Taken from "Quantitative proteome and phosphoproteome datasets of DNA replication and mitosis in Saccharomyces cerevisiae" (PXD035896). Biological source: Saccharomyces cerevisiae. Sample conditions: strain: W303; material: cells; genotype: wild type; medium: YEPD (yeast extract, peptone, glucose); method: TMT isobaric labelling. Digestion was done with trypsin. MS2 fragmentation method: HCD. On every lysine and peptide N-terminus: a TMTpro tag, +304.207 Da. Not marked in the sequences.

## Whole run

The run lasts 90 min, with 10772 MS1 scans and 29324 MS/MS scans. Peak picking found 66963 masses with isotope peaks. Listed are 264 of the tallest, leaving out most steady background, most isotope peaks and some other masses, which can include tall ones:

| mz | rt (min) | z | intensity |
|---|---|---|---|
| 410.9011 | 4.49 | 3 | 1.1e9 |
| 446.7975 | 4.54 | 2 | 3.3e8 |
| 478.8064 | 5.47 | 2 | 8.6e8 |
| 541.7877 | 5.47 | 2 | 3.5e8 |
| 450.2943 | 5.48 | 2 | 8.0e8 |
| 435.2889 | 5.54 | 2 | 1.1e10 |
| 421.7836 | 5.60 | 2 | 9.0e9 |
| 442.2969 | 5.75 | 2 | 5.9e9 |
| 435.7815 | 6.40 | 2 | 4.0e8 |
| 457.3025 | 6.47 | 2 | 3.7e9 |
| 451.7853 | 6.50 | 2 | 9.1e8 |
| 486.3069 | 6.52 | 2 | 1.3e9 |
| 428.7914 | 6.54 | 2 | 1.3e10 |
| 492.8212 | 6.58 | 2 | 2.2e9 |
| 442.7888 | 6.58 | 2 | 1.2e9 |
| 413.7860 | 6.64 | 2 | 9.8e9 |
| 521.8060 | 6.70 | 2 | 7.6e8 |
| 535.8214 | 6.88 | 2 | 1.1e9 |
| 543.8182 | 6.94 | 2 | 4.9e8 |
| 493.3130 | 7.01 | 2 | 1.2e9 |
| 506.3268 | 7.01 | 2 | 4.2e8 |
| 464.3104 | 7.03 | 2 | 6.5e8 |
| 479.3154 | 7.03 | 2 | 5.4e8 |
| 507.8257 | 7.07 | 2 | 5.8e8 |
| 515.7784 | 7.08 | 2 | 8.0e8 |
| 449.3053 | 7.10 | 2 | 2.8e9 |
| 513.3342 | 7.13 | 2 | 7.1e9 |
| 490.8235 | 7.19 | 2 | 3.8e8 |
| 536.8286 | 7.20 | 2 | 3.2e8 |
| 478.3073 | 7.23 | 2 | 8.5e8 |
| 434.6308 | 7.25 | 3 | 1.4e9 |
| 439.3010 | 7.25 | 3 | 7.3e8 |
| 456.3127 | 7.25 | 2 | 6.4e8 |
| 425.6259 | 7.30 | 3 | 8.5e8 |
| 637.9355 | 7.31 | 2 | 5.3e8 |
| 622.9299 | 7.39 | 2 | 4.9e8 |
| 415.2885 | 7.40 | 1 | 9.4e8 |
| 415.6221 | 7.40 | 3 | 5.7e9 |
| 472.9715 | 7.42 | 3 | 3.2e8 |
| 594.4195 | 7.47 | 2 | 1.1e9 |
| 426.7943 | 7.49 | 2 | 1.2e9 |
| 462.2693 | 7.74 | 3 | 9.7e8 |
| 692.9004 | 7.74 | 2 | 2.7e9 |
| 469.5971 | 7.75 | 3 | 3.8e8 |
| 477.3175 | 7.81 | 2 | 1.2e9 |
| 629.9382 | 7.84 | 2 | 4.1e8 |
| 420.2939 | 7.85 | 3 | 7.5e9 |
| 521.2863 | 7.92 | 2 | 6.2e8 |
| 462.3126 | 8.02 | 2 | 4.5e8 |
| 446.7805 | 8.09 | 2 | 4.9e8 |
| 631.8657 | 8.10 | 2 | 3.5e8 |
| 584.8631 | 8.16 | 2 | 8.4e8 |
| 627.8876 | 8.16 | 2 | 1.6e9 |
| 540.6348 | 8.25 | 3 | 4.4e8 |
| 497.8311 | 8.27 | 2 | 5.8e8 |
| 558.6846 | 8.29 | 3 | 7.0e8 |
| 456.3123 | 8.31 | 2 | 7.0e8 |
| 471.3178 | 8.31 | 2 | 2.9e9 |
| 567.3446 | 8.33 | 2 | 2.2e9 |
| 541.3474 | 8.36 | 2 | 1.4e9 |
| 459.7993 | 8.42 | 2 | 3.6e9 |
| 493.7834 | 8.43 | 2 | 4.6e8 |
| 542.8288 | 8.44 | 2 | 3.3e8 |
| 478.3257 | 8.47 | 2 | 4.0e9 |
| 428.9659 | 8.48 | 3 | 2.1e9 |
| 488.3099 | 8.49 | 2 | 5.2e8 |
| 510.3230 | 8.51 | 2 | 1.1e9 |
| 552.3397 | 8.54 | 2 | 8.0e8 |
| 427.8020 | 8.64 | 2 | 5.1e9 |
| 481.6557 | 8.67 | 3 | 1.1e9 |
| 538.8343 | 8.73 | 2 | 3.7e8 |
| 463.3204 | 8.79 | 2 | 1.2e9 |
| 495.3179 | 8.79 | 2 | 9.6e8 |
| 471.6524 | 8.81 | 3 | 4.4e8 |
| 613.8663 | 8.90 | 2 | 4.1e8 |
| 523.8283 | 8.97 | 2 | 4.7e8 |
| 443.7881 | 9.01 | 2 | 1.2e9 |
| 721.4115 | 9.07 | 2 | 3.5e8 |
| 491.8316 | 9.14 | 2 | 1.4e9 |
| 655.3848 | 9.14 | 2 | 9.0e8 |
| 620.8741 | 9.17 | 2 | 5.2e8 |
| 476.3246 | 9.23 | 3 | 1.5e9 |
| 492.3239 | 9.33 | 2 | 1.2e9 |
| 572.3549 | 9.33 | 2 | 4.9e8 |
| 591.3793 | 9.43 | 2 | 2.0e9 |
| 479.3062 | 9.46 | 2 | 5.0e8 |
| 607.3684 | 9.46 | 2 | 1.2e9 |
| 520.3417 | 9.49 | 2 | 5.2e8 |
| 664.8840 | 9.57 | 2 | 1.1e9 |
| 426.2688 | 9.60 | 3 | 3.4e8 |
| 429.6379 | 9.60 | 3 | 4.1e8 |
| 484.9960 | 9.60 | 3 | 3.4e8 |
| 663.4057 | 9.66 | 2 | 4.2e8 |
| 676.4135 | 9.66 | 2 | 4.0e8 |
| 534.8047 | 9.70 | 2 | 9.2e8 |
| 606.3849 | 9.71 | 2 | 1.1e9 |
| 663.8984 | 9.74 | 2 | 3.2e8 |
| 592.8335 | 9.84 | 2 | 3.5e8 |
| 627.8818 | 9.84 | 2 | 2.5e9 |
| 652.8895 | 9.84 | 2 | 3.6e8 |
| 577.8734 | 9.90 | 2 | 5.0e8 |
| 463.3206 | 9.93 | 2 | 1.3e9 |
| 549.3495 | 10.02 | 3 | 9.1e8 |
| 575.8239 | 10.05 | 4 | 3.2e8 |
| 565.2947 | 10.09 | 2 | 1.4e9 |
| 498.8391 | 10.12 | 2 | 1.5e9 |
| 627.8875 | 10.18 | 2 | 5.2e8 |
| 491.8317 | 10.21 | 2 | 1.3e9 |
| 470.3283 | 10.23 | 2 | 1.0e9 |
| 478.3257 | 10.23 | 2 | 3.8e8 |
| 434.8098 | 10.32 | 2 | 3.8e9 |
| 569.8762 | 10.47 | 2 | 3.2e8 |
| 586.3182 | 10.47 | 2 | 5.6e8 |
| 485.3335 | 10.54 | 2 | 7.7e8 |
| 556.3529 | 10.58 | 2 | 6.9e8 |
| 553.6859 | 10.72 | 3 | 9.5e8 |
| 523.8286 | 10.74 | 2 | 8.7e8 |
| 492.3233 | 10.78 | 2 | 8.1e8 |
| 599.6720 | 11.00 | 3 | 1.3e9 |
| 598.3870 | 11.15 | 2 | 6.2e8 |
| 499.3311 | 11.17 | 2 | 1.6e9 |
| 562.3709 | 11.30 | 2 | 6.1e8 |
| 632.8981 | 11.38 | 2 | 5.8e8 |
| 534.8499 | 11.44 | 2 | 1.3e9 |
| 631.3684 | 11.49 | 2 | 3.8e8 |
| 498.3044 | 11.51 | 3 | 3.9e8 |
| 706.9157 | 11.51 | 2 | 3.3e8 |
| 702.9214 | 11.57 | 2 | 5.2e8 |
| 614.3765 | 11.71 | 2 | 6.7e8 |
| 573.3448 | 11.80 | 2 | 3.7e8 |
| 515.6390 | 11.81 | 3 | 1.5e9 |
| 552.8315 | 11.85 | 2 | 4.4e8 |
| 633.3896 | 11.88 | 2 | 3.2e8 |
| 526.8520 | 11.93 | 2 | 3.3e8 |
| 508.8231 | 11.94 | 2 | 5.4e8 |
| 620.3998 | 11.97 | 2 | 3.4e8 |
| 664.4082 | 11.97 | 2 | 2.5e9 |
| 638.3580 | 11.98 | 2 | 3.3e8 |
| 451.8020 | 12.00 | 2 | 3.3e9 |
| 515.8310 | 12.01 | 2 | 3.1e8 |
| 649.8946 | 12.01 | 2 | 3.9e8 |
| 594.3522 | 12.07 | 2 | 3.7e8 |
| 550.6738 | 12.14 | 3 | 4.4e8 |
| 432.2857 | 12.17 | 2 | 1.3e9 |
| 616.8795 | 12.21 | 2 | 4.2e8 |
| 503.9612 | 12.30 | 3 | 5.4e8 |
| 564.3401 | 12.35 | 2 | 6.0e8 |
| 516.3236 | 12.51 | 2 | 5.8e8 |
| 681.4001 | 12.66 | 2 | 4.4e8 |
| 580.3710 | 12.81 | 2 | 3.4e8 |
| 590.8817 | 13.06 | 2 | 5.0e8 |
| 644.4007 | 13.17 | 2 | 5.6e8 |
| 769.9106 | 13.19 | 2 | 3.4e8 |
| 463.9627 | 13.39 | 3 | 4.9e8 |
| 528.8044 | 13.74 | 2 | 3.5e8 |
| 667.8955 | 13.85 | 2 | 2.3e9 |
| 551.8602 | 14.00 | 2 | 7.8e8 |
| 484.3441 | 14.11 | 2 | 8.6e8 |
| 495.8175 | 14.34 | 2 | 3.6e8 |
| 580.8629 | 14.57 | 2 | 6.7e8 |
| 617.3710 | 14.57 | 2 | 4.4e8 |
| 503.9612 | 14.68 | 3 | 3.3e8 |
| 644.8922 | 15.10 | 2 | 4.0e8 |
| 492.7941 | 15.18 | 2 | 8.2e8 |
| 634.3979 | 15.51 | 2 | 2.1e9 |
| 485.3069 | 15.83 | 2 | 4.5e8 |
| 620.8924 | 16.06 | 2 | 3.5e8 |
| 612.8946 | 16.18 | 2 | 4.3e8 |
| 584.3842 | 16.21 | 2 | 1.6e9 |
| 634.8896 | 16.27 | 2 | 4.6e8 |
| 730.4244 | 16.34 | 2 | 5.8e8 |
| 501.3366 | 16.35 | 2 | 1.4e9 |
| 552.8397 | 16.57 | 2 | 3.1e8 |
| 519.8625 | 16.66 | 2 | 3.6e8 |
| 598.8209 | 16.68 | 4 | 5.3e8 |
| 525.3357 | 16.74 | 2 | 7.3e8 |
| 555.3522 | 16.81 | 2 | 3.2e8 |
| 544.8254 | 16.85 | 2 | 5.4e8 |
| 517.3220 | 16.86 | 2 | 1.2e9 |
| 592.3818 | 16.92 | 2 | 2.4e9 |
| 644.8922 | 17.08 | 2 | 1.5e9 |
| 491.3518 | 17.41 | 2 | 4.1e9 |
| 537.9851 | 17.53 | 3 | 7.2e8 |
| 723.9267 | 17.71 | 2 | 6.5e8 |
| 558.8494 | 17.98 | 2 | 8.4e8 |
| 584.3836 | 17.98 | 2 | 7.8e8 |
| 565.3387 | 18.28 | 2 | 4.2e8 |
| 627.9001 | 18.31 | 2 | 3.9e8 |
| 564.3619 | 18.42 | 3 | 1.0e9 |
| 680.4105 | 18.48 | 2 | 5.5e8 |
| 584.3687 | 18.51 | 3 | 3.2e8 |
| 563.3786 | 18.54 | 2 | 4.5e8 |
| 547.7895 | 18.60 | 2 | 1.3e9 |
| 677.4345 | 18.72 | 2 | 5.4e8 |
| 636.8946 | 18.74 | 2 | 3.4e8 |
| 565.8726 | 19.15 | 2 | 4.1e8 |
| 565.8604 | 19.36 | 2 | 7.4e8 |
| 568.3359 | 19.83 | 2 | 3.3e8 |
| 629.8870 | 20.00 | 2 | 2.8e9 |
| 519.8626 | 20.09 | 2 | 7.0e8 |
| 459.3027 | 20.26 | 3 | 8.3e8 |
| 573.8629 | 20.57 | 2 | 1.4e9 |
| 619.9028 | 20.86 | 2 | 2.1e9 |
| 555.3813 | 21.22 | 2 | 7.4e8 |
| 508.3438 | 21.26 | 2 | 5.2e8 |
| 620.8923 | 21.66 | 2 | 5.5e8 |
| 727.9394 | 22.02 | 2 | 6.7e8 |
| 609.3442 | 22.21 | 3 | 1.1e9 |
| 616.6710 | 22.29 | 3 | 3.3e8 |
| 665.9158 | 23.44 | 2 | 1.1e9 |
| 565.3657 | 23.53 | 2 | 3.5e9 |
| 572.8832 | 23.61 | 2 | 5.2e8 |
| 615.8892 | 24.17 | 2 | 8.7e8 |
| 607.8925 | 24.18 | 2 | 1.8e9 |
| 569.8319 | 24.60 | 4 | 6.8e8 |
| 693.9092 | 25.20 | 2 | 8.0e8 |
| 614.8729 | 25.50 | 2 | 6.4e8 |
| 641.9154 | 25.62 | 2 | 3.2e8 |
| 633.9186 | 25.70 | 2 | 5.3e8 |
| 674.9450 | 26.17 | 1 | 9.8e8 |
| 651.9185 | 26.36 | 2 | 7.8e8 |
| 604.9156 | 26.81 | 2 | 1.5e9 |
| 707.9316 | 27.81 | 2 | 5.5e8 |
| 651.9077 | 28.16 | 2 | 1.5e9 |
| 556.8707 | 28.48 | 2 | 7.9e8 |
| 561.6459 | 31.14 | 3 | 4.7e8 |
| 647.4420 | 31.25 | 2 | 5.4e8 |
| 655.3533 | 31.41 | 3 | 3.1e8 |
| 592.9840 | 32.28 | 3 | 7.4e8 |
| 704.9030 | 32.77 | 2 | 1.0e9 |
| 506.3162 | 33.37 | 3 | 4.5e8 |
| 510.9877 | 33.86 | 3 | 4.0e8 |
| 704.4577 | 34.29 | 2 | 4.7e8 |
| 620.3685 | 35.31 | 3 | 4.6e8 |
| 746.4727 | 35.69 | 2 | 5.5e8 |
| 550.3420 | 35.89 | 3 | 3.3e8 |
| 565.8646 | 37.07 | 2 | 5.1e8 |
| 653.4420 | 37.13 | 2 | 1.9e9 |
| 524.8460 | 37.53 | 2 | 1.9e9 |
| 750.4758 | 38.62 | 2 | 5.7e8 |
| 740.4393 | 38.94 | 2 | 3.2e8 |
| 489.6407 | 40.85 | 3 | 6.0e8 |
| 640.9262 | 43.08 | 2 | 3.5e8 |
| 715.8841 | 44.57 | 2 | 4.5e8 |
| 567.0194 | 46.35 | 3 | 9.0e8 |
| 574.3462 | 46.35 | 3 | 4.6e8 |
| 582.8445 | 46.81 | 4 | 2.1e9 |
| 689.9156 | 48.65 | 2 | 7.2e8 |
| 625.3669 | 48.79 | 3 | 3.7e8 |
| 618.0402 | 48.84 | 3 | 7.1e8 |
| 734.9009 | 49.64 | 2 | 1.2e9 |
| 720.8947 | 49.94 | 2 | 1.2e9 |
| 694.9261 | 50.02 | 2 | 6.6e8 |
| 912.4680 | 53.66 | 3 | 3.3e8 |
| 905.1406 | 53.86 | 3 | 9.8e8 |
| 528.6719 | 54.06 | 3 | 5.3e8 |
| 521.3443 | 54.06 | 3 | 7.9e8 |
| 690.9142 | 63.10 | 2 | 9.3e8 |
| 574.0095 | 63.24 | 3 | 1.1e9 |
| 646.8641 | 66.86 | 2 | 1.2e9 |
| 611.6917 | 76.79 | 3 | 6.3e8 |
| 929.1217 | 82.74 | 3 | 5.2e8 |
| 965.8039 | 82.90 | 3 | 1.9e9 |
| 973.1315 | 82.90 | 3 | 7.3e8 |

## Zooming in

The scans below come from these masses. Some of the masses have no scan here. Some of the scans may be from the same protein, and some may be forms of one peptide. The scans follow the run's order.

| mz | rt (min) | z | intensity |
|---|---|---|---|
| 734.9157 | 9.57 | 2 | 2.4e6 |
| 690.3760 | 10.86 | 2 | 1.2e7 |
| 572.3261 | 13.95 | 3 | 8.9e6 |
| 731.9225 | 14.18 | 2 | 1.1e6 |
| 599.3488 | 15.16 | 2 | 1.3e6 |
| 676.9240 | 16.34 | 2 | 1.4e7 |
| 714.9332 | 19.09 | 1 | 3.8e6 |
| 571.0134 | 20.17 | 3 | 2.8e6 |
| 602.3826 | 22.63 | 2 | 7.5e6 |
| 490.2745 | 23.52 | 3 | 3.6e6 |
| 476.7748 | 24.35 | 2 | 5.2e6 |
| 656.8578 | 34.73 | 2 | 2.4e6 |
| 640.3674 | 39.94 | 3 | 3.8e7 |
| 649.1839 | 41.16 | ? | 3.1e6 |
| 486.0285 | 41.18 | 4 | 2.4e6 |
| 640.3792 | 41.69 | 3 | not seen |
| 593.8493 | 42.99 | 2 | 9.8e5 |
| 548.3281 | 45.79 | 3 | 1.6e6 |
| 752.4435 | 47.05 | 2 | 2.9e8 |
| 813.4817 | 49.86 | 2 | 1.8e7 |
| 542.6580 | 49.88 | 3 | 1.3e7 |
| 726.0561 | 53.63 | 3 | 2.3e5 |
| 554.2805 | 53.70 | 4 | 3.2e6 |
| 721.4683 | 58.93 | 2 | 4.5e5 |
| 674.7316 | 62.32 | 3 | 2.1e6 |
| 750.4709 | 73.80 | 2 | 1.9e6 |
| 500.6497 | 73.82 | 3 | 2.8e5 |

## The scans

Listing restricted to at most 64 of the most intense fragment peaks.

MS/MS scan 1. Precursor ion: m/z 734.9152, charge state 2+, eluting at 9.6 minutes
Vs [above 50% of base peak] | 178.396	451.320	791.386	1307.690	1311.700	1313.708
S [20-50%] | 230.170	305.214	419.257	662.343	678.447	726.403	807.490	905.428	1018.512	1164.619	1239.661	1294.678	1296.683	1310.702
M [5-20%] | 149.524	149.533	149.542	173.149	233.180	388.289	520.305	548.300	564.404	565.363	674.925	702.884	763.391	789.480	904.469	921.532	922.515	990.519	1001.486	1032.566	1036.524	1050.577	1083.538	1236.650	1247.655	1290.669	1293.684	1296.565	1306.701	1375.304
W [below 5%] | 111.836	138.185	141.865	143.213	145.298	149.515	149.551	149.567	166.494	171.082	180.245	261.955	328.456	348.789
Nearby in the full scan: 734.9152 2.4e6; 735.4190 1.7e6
Ions assigned: 305.214 [intact tag], 419.257 [b1], 451.320 [y1], 520.305 [a2], 548.300 [b2], 564.404 [y2], 662.343 [b3], 678.447 [y3], 726.403 [parent-NH3++], 763.391 [a4], 789.480 [y4-H2O], 791.386 [b4], 807.490 [y4], 905.428 [b5], 921.532 [y5], 990.519 [a6], 1001.486 [b6-NH3], 1018.512 [b6], 1032.566 [y6-H2O], 1050.577 [y6]
Candidates: {"NENENLK": "99%"}

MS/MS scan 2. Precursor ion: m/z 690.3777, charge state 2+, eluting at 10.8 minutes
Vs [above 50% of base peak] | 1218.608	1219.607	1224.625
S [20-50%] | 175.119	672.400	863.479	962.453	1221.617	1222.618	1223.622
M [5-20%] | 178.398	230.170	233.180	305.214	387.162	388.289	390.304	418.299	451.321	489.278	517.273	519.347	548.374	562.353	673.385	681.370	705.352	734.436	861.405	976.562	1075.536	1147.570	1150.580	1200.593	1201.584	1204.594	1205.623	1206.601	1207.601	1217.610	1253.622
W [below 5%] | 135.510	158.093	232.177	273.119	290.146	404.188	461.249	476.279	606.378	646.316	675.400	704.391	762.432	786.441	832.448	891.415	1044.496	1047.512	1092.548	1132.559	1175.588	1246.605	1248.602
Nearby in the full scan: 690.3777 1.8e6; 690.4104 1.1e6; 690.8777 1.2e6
Ions assigned: 158.093 [y1-NH3], 175.119 [y1], 273.119 [y2-NH3], 290.146 [y2], 305.214 [intact tag], 387.162 [y3-NH3], 390.304 [a1], 404.188 [y3], 418.299 [b1], 517.273 [y4], 519.347 [b2], 606.378 [b3], 646.316 [y5], 681.370 [parent-H2O++], 734.436 [b4], 861.405 [y7], 863.479 [b5], 962.453 [y8], 976.562 [b6], 1205.623 [b8]
Candidates: {"LTSQEINDR": "99%"}

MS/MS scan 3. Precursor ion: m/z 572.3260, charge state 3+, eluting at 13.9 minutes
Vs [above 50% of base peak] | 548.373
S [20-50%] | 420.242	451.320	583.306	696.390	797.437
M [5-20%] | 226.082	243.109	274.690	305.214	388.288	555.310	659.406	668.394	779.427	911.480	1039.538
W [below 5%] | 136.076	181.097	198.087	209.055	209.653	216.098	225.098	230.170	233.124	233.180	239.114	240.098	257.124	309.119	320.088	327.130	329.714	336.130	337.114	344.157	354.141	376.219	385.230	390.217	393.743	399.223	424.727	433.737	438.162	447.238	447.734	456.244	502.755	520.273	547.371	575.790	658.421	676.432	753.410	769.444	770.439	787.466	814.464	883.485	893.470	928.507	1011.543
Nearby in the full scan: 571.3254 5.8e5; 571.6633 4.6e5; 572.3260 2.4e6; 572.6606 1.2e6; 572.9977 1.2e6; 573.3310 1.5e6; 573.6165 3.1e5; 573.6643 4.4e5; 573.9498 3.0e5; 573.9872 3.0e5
Ions assigned: 136.076 [imm(Y)], 198.087 [internal TN-H2O], 216.098 [internal TN], 243.109 [internal NQ], 257.124 [internal QQ], 274.690 [y2++], 305.214 [intact tag], 344.157 [internal TNQ], 420.242 [b1], 451.320 [y1], 548.373 [y2], 555.310 [a2], 583.306 [b2], 658.421 [y3-H2O], 659.406 [y3-NH3], 668.394 [a3], 676.432 [y3], 696.390 [b3], 769.444 [a4], 779.427 [b4-H2O], 787.466 [y4-NH3], 797.437 [b4], 883.485 [a5], 893.470 [b5-H2O], 911.480 [b5], 1011.543 [a6], 1039.538 [b6]
Candidates: {"DYLTNQQPK": "99%"}

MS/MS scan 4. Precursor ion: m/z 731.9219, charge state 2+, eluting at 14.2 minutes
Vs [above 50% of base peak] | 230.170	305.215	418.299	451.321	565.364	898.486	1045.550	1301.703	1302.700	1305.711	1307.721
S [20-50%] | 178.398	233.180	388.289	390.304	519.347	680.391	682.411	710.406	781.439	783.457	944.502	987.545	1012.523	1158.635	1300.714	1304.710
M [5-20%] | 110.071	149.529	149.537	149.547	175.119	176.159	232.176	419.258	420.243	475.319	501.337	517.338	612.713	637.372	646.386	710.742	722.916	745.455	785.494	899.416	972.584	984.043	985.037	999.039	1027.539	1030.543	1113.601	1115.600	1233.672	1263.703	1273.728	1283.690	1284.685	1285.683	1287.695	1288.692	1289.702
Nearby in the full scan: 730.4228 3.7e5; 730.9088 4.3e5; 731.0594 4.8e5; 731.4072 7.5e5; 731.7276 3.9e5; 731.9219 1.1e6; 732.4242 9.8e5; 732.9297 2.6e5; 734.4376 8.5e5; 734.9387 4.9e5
Ions assigned: 305.215 [intact tag], 390.304 [a1], 418.299 [b1], 451.321 [y1], 501.337 [b2-H2O], 519.347 [b2], 565.364 [y2], 680.391 [y3], 682.411 [b3], 722.916 [parent-H2O++], 781.439 [y4], 783.457 [b4], 898.486 [b5], 944.502 [y5], 1012.523 [b6], 1027.539 [y6-H2O], 1045.550 [y6]
Candidates: {"LTYTDNK": "99%"}

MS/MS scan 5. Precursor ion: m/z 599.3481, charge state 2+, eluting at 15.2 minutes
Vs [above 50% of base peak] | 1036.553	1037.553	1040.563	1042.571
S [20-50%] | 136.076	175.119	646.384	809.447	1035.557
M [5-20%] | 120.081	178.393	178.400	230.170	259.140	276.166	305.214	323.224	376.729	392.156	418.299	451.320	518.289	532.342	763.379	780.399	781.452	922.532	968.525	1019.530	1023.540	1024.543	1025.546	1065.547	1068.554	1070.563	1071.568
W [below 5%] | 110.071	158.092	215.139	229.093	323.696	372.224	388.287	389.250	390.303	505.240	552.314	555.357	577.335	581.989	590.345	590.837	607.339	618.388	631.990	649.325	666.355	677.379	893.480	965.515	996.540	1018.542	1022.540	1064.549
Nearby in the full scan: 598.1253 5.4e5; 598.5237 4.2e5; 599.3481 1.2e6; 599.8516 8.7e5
Ions assigned: 136.076 [imm(Y)], 158.092 [y1-NH3], 175.119 [y1], 259.140 [y2-NH3], 276.166 [y2], 305.214 [intact tag], 372.224 [y3-NH3], 389.250 [y3], 390.303 [a1], 392.156 [internal NNY], 418.299 [b1], 505.240 [internal NNYI], 532.342 [b2], 552.314 [y4], 590.345 [parent-H2O++], 590.837 [parent-NH3++], 618.388 [a3], 646.384 [b3], 649.325 [y5-NH3], 666.355 [y5], 763.379 [y6-NH3], 780.399 [y6], 781.452 [a4], 809.447 [b4], 922.532 [b5]
Candidates: {"INNYITR": "99%"}

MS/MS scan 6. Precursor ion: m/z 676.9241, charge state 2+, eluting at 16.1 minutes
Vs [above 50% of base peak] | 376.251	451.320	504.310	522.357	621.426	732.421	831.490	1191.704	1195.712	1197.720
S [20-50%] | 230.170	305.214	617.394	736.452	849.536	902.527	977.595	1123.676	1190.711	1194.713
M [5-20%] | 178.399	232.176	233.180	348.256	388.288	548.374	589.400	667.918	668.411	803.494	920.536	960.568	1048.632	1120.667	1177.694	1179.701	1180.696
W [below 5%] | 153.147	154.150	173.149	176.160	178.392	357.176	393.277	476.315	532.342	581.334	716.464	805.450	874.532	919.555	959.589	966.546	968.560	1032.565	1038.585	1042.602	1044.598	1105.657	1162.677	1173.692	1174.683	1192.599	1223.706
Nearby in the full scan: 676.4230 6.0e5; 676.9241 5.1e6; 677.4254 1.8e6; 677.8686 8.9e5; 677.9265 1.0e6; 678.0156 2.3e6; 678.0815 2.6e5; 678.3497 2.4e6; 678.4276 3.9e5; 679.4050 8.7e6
Ions assigned: 305.214 [intact tag], 348.256 [a1], 357.176 [internal QID], 376.251 [b1], 451.320 [y1], 476.315 [a2], 504.310 [b2], 522.357 [y2], 589.400 [a3], 617.394 [b3], 621.426 [y3], 667.918 [parent-H2O++], 668.411 [parent-NH3++], 732.421 [b4], 736.452 [y4], 803.494 [a5], 831.490 [b5], 849.536 [y5], 874.532 [a6], 902.527 [b6], 959.589 [y6-H2O], 960.568 [y6-NH3], 977.595 [y6]
Candidates: {"AQIDVAK": "99%"}

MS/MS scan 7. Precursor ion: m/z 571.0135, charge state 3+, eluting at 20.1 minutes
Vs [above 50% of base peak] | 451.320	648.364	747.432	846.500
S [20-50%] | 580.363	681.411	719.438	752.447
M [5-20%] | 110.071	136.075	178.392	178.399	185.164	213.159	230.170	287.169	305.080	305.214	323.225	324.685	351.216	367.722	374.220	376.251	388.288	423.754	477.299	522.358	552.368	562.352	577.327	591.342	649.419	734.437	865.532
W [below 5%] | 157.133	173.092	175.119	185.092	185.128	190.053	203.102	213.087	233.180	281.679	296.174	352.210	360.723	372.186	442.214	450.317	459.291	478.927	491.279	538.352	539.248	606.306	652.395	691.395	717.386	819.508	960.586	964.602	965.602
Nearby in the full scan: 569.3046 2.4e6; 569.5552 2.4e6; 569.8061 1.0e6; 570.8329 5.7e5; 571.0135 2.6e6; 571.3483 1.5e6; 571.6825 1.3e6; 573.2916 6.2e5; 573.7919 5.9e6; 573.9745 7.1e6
Ions assigned: 157.133 [internal IA-CO], 173.092 [internal AT], 185.128 [internal IA], 185.164 [internal VI-CO], 213.159 [internal VI], 281.679 [y2-H2O++], 305.214 [intact tag], 367.722 [y4-H2O++], 372.186 [internal TNGV], 376.251 [b1], 451.320 [y1], 459.291 [b2-H2O], 477.299 [b2], 562.352 [y2-H2O], 580.363 [y2], 591.342 [b3], 648.364 [b4], 681.411 [y3], 719.438 [a5], 734.437 [y4-H2O], 747.432 [b5], 752.447 [y4], 846.500 [b6], 865.532 [y5], 964.602 [y6]
Candidates: {"ATNGVVIATEK": "99%"}

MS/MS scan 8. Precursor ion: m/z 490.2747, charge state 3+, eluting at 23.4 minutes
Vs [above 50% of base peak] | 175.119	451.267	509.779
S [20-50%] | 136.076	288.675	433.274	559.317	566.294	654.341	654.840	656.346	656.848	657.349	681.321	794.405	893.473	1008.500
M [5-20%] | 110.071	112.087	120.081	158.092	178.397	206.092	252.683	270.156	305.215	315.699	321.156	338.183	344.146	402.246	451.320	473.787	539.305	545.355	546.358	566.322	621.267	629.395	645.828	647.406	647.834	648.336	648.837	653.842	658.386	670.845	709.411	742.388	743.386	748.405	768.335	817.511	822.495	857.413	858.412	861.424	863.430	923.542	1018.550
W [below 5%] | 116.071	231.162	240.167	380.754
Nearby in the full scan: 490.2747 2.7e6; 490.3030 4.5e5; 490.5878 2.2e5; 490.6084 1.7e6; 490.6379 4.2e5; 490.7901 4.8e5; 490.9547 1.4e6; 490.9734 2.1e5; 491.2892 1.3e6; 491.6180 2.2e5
Ions assigned: 112.087 [imm(R-NH3)], 136.076 [imm(Y)], 158.092 [y1-NH3], 175.119 [y1], 231.162 [b1++], 288.675 [b2++], 305.215 [intact tag], 321.156 [y2-NH3], 338.183 [y2], 344.146 [internal LDD], 451.267 [y3], 509.779 [b6++], 559.317 [b2-NH3], 566.294 [y4], 566.322 [b7++], 658.386 [b3-NH3], 681.321 [y5], 794.405 [y6], 893.473 [y7], 1008.500 [y8], 1018.550 [b6]
Candidates: {"RDVLDDLYR": "99%"}

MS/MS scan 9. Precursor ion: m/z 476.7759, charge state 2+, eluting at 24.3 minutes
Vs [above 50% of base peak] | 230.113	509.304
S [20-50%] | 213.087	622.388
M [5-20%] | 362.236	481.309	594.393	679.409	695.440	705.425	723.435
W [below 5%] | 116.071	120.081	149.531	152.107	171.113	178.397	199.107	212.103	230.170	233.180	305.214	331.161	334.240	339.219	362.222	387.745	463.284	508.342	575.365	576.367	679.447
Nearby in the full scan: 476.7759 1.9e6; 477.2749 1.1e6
Ions assigned: nothing assigned
Candidates: no peptide assigned

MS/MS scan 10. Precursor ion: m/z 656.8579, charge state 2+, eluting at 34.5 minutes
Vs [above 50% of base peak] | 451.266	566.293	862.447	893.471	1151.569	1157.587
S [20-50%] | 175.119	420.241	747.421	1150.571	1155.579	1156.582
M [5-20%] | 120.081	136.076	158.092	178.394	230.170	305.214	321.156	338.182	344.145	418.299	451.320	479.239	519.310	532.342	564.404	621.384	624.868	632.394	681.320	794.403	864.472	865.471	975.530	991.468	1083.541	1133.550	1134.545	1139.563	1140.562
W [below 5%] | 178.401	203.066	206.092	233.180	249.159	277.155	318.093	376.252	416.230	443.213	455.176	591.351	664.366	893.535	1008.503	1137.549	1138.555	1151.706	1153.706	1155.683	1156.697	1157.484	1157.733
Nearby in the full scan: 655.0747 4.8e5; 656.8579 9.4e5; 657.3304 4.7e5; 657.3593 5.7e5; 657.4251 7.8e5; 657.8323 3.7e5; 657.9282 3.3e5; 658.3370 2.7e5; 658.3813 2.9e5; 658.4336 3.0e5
Against scan 8, the neutral mass is about 156.10 Da lighter. The peaks in common include that scan's y1, y2, y3, y4, y5, y6 and y7. Shifted by that mass: scan 8's b6 to 862.447 (b5 here).
Ions assigned: 136.076 [imm(Y)], 158.092 [y1-NH3], 175.119 [y1], 249.159 [internal LY-CO], 277.155 [internal LY], 305.214 [intact tag], 321.156 [y2-NH3], 338.182 [y2], 344.145 [internal LDD], 420.241 [b1], 443.213 [internal VLDD], 451.266 [y3], 519.310 [b2], 566.293 [y4], 632.394 [b3], 681.320 [y5], 747.421 [b4], 794.403 [y6], 862.447 [b5], 893.471 [y7], 975.530 [b6]
Candidates: {"DVLDDLYR": "99%"}

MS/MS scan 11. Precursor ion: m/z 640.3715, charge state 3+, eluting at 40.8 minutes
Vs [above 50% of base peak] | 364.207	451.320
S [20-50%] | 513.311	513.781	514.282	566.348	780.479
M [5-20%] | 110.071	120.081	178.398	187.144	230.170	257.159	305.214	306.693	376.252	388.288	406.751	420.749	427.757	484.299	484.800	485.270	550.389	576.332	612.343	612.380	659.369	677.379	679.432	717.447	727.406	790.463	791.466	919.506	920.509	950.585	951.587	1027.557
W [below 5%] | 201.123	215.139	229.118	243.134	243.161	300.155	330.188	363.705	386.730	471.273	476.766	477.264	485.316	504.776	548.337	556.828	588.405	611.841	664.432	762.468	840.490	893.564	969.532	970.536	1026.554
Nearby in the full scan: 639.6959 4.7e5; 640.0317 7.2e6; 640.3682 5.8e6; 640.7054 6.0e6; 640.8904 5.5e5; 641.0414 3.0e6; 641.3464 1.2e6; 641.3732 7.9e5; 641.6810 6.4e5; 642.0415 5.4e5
Ions assigned: 110.071 [imm(H)], 187.144 [internal LT-CO], 201.123 [internal DL-CO], 215.139 [internal LT], 229.118 [internal DL], 243.134 [internal LE], 257.159 [b2++], 300.155 [internal LEG], 305.214 [intact tag], 306.693 [b3++], 364.207 [b4++], 376.252 [b1], 420.749 [b5++], 451.320 [y1], 485.270 [b6++], 485.316 [a2], 504.776 [b7-H2O++], 513.311 [b2], 513.781 [b7++], 514.282 [b7++ M+1], 548.337 [y2-H2O], 566.348 [y2], 611.841 [b9-H2O++], 612.380 [b3], 679.432 [y3], 727.406 [b4], 762.468 [y4-H2O], 780.479 [y4], 840.490 [b5], 893.564 [y5], 950.585 [y6], 951.587 [y6 M+1], 969.532 [b6], 970.536 [b6 M+1], 1026.554 [b7]
Candidates: {"AHVDLEGLTLDK": "90%"}

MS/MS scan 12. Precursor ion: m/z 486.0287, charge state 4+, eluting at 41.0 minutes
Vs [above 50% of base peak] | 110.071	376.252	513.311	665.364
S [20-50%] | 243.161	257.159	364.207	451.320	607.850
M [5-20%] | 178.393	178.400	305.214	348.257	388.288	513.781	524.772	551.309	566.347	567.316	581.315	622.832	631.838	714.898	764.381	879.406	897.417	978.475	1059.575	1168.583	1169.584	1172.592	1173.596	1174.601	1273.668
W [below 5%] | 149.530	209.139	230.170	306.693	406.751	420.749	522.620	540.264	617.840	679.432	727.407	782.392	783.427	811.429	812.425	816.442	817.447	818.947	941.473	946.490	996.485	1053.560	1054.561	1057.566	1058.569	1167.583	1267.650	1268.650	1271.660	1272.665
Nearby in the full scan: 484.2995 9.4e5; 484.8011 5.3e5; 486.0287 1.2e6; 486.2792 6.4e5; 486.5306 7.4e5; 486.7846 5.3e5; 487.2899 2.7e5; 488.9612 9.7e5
Against scan 11, this peptide measures about 21.99 Da heavier. Shared peaks include scan 11's b2++, b3++, b4, b4++, b5++, y1, y2 and y3. Shifted by that mass, divided by the ion's charge: scan 11's b7++ to 524.772.
Ions assigned: 110.071 [imm(H)], 257.159 [b2++], 305.214 [intact tag], 306.693 [b3++], 348.257 [a1], 364.207 [b4++], 376.252 [b1], 420.749 [b5++], 451.320 [y1], 513.311 [b2], 522.620 [y11+++], 524.772 [b7++], 551.309 [y7++], 566.347 [y2], 581.315 [b8++], 607.850 [y8++], 622.832 [b9-H2O++], 631.838 [b9++], 665.364 [y9++], 679.432 [y3], 714.898 [y10++], 727.407 [b4], 783.427 [y11++]
Candidates: {"AHVDLEGLTLDK plus a sodium ion in place of a proton (+21.982 Da), site not determined": "90%"}

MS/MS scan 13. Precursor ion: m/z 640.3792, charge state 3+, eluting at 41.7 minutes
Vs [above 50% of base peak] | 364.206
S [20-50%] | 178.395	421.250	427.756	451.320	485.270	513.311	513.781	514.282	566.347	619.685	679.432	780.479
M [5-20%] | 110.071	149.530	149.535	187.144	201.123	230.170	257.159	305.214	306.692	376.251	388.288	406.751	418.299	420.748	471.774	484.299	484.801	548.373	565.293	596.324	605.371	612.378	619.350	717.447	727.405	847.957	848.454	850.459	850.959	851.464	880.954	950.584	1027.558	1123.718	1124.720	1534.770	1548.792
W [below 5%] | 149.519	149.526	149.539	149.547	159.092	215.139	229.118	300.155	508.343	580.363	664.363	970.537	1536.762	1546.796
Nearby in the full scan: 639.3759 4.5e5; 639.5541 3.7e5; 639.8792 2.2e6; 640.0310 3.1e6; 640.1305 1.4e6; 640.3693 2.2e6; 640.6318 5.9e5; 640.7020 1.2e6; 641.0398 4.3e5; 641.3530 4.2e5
The same precursor as scan 11. Recurring here: scan 11's b5++, b6++, b7++, y1, y2, y3, y4 and y6.
Ions assigned: 110.071 [imm(H)], 187.144 [internal LT-CO], 201.123 [internal DL-CO], 215.139 [internal LT], 229.118 [internal DL], 257.159 [b2++], 300.155 [internal LEG], 305.214 [intact tag], 306.692 [b3++], 364.206 [b4++], 376.251 [b1], 420.748 [b5++], 451.320 [y1], 485.270 [b6++], 513.311 [b2], 513.781 [b7++], 514.282 [b7++ M+1], 566.347 [y2], 612.378 [b3], 679.432 [y3], 727.405 [b4], 780.479 [y4], 950.584 [y6]
Candidates: {"AHVDLEGLTLDK": "90%"}

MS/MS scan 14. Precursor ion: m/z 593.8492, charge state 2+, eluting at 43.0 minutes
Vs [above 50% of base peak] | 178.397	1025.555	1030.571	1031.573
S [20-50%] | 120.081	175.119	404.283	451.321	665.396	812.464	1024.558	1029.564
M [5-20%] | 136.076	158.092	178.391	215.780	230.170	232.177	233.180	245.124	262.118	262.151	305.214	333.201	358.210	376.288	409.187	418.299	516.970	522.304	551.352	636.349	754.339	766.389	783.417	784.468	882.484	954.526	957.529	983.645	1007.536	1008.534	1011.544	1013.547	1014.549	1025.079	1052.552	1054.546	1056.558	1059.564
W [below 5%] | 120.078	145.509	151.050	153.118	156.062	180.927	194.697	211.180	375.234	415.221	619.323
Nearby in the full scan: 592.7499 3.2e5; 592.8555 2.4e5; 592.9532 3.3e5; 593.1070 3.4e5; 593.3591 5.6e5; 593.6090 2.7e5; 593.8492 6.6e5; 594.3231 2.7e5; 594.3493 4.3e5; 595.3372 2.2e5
Ions assigned: 120.081 [imm(F)], 158.092 [y1-NH3], 175.119 [y1], 245.124 [y2-NH3], 262.151 [y2], 305.214 [intact tag], 358.210 [y3-NH3], 375.234 [y3], 376.288 [a1], 404.283 [b1], 409.187 [internal FNF], 522.304 [y4], 551.352 [b2], 619.323 [y5-NH3], 636.349 [y5], 665.396 [b3], 766.389 [y6-NH3], 783.417 [y6], 784.468 [a4], 812.464 [b4]
Candidates: {"VFNFISR": "99%"}

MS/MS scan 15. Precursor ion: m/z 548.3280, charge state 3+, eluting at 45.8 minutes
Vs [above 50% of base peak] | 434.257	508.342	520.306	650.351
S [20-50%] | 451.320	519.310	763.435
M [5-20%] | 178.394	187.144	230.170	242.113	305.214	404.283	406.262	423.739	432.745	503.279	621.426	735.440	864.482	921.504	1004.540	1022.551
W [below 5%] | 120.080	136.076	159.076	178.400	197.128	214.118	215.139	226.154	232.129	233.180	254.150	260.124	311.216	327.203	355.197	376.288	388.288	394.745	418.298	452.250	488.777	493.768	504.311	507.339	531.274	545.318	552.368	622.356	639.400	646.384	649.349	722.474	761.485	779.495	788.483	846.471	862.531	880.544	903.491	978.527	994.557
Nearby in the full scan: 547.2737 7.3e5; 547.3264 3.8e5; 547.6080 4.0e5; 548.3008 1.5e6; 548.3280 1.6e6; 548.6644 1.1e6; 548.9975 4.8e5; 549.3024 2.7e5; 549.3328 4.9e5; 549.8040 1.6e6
Ions assigned: 159.076 [internal TG], 187.144 [internal IT-CO], 197.128 [internal IT-H2O], 215.139 [internal IT], 242.113 [internal TGT-H2O], 260.124 [internal TGT], 305.214 [intact tag], 311.216 [y3++], 376.288 [a1], 404.283 [b1], 451.320 [y1], 508.342 [y2], 519.310 [b2], 621.426 [y3], 622.356 [a3], 650.351 [b3], 722.474 [y4], 735.440 [a4], 761.485 [y5-H2O], 763.435 [b4], 779.495 [y5], 846.471 [b5-H2O], 862.531 [y6-H2O], 864.482 [b5], 880.544 [y6], 903.491 [b6-H2O], 921.504 [b6], 994.557 [a7], 1004.540 [b7-H2O], 1022.551 [b7]
Candidates: {"VDMITGTLGK": "99%"}

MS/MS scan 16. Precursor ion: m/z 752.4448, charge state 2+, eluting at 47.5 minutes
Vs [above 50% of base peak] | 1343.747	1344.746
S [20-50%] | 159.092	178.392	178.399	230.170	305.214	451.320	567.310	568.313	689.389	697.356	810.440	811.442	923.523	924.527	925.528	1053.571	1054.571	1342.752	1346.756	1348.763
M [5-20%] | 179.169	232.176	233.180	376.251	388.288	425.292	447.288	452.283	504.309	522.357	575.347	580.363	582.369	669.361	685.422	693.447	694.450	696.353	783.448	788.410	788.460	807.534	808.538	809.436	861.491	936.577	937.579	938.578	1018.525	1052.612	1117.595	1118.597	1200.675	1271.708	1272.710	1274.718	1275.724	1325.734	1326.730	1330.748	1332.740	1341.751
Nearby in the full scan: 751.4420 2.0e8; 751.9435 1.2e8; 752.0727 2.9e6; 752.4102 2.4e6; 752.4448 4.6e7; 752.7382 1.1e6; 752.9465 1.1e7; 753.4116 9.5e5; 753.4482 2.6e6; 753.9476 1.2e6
Ions assigned: 305.214 [intact tag], 451.320 [y1], 452.283 [b1], 567.310 [b2], 582.369 [y2], 809.436 [b4], 937.579 [y5], 938.578 [y5 M+1], 1052.612 [y6], 1053.571 [b6], 1054.571 [b6 M+1]
Candidates: {"FDIELMK": "45%", "FDEILMK": "5%"}
The peaks leave doubt about the order of one residue pair.

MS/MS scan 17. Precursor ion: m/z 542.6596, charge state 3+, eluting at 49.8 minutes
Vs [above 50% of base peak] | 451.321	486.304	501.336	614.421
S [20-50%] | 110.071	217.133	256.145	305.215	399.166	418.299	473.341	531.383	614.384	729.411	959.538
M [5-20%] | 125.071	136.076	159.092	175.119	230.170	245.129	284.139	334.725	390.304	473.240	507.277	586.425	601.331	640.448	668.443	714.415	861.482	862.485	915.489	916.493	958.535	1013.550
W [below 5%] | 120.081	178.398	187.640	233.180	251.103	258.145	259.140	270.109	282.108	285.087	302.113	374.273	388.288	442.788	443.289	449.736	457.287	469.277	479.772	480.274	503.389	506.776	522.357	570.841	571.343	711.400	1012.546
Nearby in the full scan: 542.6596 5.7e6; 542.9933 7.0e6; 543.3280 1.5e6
Ions assigned: 110.071 [imm(H)], 120.081 [imm(F)], 175.119 [y1], 259.140 [y2-NH3], 305.215 [intact tag], 334.725 [b3++], 390.304 [a1], 418.299 [b1], 469.277 [y4-NH3], 473.240 [internal PFID], 479.772 [y8++], 486.304 [y4], 503.389 [a2], 531.383 [b2], 570.841 [b7++], 601.331 [y5], 640.448 [a3], 668.443 [b3], 714.415 [y6], 861.482 [y7], 958.535 [y8]
Candidates: {"LIHPFIDPLTR": "99%"}

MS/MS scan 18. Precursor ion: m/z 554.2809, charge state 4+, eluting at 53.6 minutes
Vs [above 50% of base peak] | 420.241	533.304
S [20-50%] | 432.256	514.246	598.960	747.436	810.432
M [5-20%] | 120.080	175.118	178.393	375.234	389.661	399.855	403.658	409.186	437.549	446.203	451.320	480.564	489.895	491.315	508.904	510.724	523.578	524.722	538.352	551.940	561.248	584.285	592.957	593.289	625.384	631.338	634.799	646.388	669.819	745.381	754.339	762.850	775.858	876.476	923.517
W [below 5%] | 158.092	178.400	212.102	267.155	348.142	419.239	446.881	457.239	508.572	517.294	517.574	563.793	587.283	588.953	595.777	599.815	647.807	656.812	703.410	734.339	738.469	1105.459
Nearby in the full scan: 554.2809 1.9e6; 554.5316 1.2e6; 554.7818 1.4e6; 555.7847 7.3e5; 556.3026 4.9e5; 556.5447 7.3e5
Ions assigned: 158.092 [y1-NH3], 175.118 [y1], 267.155 [y5++], 375.234 [y3], 420.241 [b1], 432.256 [y4], 517.294 [b2], 533.304 [y5], 631.338 [b3], 646.388 [y6], 669.819 [y12-H2O++], 745.381 [b4], 747.436 [y7]
Candidates: {"DPNNLSNQLETLTGSIR with a calcium ion in place of two protons (+37.947 Da) (unlocalised)": "90%"}

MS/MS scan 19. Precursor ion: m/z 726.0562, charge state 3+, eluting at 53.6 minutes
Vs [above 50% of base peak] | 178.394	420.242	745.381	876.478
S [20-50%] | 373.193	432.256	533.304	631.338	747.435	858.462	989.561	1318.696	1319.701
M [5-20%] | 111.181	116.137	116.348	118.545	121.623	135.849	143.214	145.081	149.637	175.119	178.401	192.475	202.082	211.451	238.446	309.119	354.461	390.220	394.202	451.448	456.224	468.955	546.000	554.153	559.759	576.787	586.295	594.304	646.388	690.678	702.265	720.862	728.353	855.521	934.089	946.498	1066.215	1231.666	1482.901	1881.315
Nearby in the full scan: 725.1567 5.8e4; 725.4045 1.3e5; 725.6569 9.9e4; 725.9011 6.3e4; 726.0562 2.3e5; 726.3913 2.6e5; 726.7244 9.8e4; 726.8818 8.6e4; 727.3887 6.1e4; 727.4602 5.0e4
Compared with scan 18, the neutral mass is about 37.95 Da lighter. Shared peaks include scan 18's b1, b3, b4, y1, y4, y5, y6 and y7.
Ions assigned: 175.119 [y1], 202.082 [internal SN], 420.242 [b1], 432.256 [y4], 533.304 [y5], 631.338 [b3], 646.388 [y6], 728.353 [b4-NH3], 745.381 [b4], 747.435 [y7], 858.462 [b5], 876.478 [y8], 989.561 [y9], 1231.666 [y11], 1318.696 [y12], 1319.701 [y12 M+1]
Candidates: {"DPNNLSNQLETLTGSIR": "99%"}

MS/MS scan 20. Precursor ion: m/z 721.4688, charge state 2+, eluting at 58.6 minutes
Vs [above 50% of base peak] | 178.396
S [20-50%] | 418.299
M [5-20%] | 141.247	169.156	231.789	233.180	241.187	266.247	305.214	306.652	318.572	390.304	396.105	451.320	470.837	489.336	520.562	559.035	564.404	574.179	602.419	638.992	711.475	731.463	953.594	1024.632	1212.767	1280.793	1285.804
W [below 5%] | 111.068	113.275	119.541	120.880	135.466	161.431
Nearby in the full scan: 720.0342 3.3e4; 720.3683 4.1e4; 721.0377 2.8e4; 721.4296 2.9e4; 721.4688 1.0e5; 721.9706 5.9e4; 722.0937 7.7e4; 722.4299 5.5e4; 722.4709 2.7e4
Ions assigned: 305.214 [intact tag], 390.304 [a1], 418.299 [b1], 451.320 [y1], 489.336 [b2], 564.404 [y2], 602.419 [b3], 711.475 [y3], 731.463 [b4], 953.594 [y5], 1024.632 [y6]
Candidates: {"IAIEFIK": "99%"}

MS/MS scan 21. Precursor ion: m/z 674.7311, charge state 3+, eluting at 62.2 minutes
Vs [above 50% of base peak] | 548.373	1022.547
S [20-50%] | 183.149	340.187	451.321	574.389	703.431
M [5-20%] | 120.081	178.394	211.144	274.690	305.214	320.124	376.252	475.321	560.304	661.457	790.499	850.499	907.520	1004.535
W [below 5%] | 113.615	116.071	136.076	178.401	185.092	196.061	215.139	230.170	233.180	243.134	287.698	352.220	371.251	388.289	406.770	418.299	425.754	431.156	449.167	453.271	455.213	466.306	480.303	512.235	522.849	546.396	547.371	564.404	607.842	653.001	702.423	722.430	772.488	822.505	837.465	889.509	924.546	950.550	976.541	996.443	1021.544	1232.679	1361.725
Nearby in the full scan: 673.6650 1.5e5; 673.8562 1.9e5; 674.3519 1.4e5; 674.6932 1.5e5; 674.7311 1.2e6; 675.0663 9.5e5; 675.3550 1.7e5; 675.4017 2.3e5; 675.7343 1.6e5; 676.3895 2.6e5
Ions assigned: 120.081 [imm(F)], 183.149 [internal PI-CO], 211.144 [internal PI], 215.139 [internal IE-CO], 243.134 [internal IE], 274.690 [y2++], 305.214 [intact tag], 320.124 [internal FGD], 340.187 [internal PIE], 376.252 [b1], 449.167 [internal EFGD], 451.321 [y1], 453.271 [internal PIEI], 455.213 [internal DPIE], 475.321 [b2], 546.396 [a3], 548.373 [y2], 574.389 [b3], 661.457 [y3], 703.431 [b4], 772.488 [y4-H2O], 790.499 [y4], 822.505 [a5], 850.499 [b5], 889.509 [b6-H2O], 907.520 [b6], 1004.535 [b7-H2O], 1022.547 [b7], 1232.679 [b9], 1361.725 [b10]
Candidates: {"AVVEFGDPIEIPK": "99%"}

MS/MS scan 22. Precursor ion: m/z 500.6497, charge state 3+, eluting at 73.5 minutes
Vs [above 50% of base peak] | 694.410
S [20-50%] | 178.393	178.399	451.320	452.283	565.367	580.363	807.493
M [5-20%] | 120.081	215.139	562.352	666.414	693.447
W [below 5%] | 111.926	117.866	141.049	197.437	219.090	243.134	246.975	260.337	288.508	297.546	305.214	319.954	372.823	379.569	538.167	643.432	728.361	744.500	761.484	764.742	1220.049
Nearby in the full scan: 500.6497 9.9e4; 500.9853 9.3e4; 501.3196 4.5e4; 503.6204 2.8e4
Ions assigned: 120.081 [imm(F)], 215.139 [internal LE-CO], 243.134 [internal LE], 305.214 [intact tag], 451.320 [y1], 452.283 [b1], 562.352 [y2-H2O], 565.367 [b2], 580.363 [y2], 666.414 [a3], 693.447 [y3], 694.410 [b3], 807.493 [b4]
Candidates: {"FLELLEK": "90%"}

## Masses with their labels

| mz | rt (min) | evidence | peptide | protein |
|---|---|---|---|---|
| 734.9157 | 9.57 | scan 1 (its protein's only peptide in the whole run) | NENENLK | YAP6 (rests on one peptide) |
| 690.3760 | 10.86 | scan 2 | LTSQEINDR | PRE8 |
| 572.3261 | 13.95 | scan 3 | DYLTNQQPK | CSE2 |
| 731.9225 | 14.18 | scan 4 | LTYTDNK | ARG1 |
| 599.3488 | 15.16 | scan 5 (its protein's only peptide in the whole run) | INNYITR | TLG1 (rests on one peptide) |
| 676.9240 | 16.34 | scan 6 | AQIDVAK | ARG1 |
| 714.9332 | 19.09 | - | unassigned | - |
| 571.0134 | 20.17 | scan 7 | ATNGVVIATEK | PRE8 |
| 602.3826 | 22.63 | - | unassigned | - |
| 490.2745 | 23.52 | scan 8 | RDVLDDLYR | CSE2 |
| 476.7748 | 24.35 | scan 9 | unassigned | - |
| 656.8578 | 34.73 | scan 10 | DVLDDLYR | CSE2 |
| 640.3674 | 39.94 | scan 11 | AHVDLEGLTLDK | ARG1 |
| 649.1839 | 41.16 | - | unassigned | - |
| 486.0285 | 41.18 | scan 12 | AHVDLEGLTLDK plus a sodium ion in place of a proton (+21.982 Da), site not determined | ARG1 |
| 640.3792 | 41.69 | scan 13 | AHVDLEGLTLDK | ARG1 |
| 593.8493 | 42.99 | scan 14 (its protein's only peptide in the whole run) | VFNFISR | NVJ1 (rests on one peptide) |
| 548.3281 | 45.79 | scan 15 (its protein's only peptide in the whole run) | VDMITGTLGK | HEM1 (rests on one peptide) |
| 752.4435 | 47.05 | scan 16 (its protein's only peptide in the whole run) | FDIELMK (only a guess) | SPR28, if the peptide is right (rests on one peptide) |
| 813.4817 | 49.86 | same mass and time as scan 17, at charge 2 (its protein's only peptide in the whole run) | LIHPFIDPLTR | PDR16 (rests on one peptide) |
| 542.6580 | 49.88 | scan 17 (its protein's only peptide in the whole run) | LIHPFIDPLTR | PDR16 (rests on one peptide) |
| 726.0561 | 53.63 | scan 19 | DPNNLSNQLETLTGSIR | CSE2 |
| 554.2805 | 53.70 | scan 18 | DPNNLSNQLETLTGSIR with a calcium ion in place of two protons (+37.947 Da); the site is not settled | CSE2 |
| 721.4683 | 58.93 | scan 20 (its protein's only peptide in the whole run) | IAIEFIK | ERG7 (rests on one peptide) |
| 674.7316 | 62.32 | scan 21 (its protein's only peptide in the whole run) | AVVEFGDPIEIPK | SCT1 (rests on one peptide) |
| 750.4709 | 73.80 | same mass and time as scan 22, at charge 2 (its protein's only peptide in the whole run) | FLELLEK | MAK5 (rests on one peptide) |
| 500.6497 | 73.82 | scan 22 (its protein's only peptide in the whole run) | FLELLEK | MAK5 (rests on one peptide) |

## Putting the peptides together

- Scans 2 and 7: 2 peptides of Proteasome subunit alpha type-2 (PRE8, P23639). These scans cover residues 39-49 and 238-246 of its 250 residues.
- Scans 3, 8, 10, 18 and 19: 4 peptides of Mediator of RNA polymerase II transcription subunit 9 (CSE2, P33308). These scans cover residues 44-52, 79-95 and 137-145 of its 149 residues.
- Scans 4, 6, 11, 12 and 13: 3 peptides of Argininosuccinate synthase (ARG1, P22768). These scans cover residues 100-106, 234-240 and 296-307 of its 420 residues.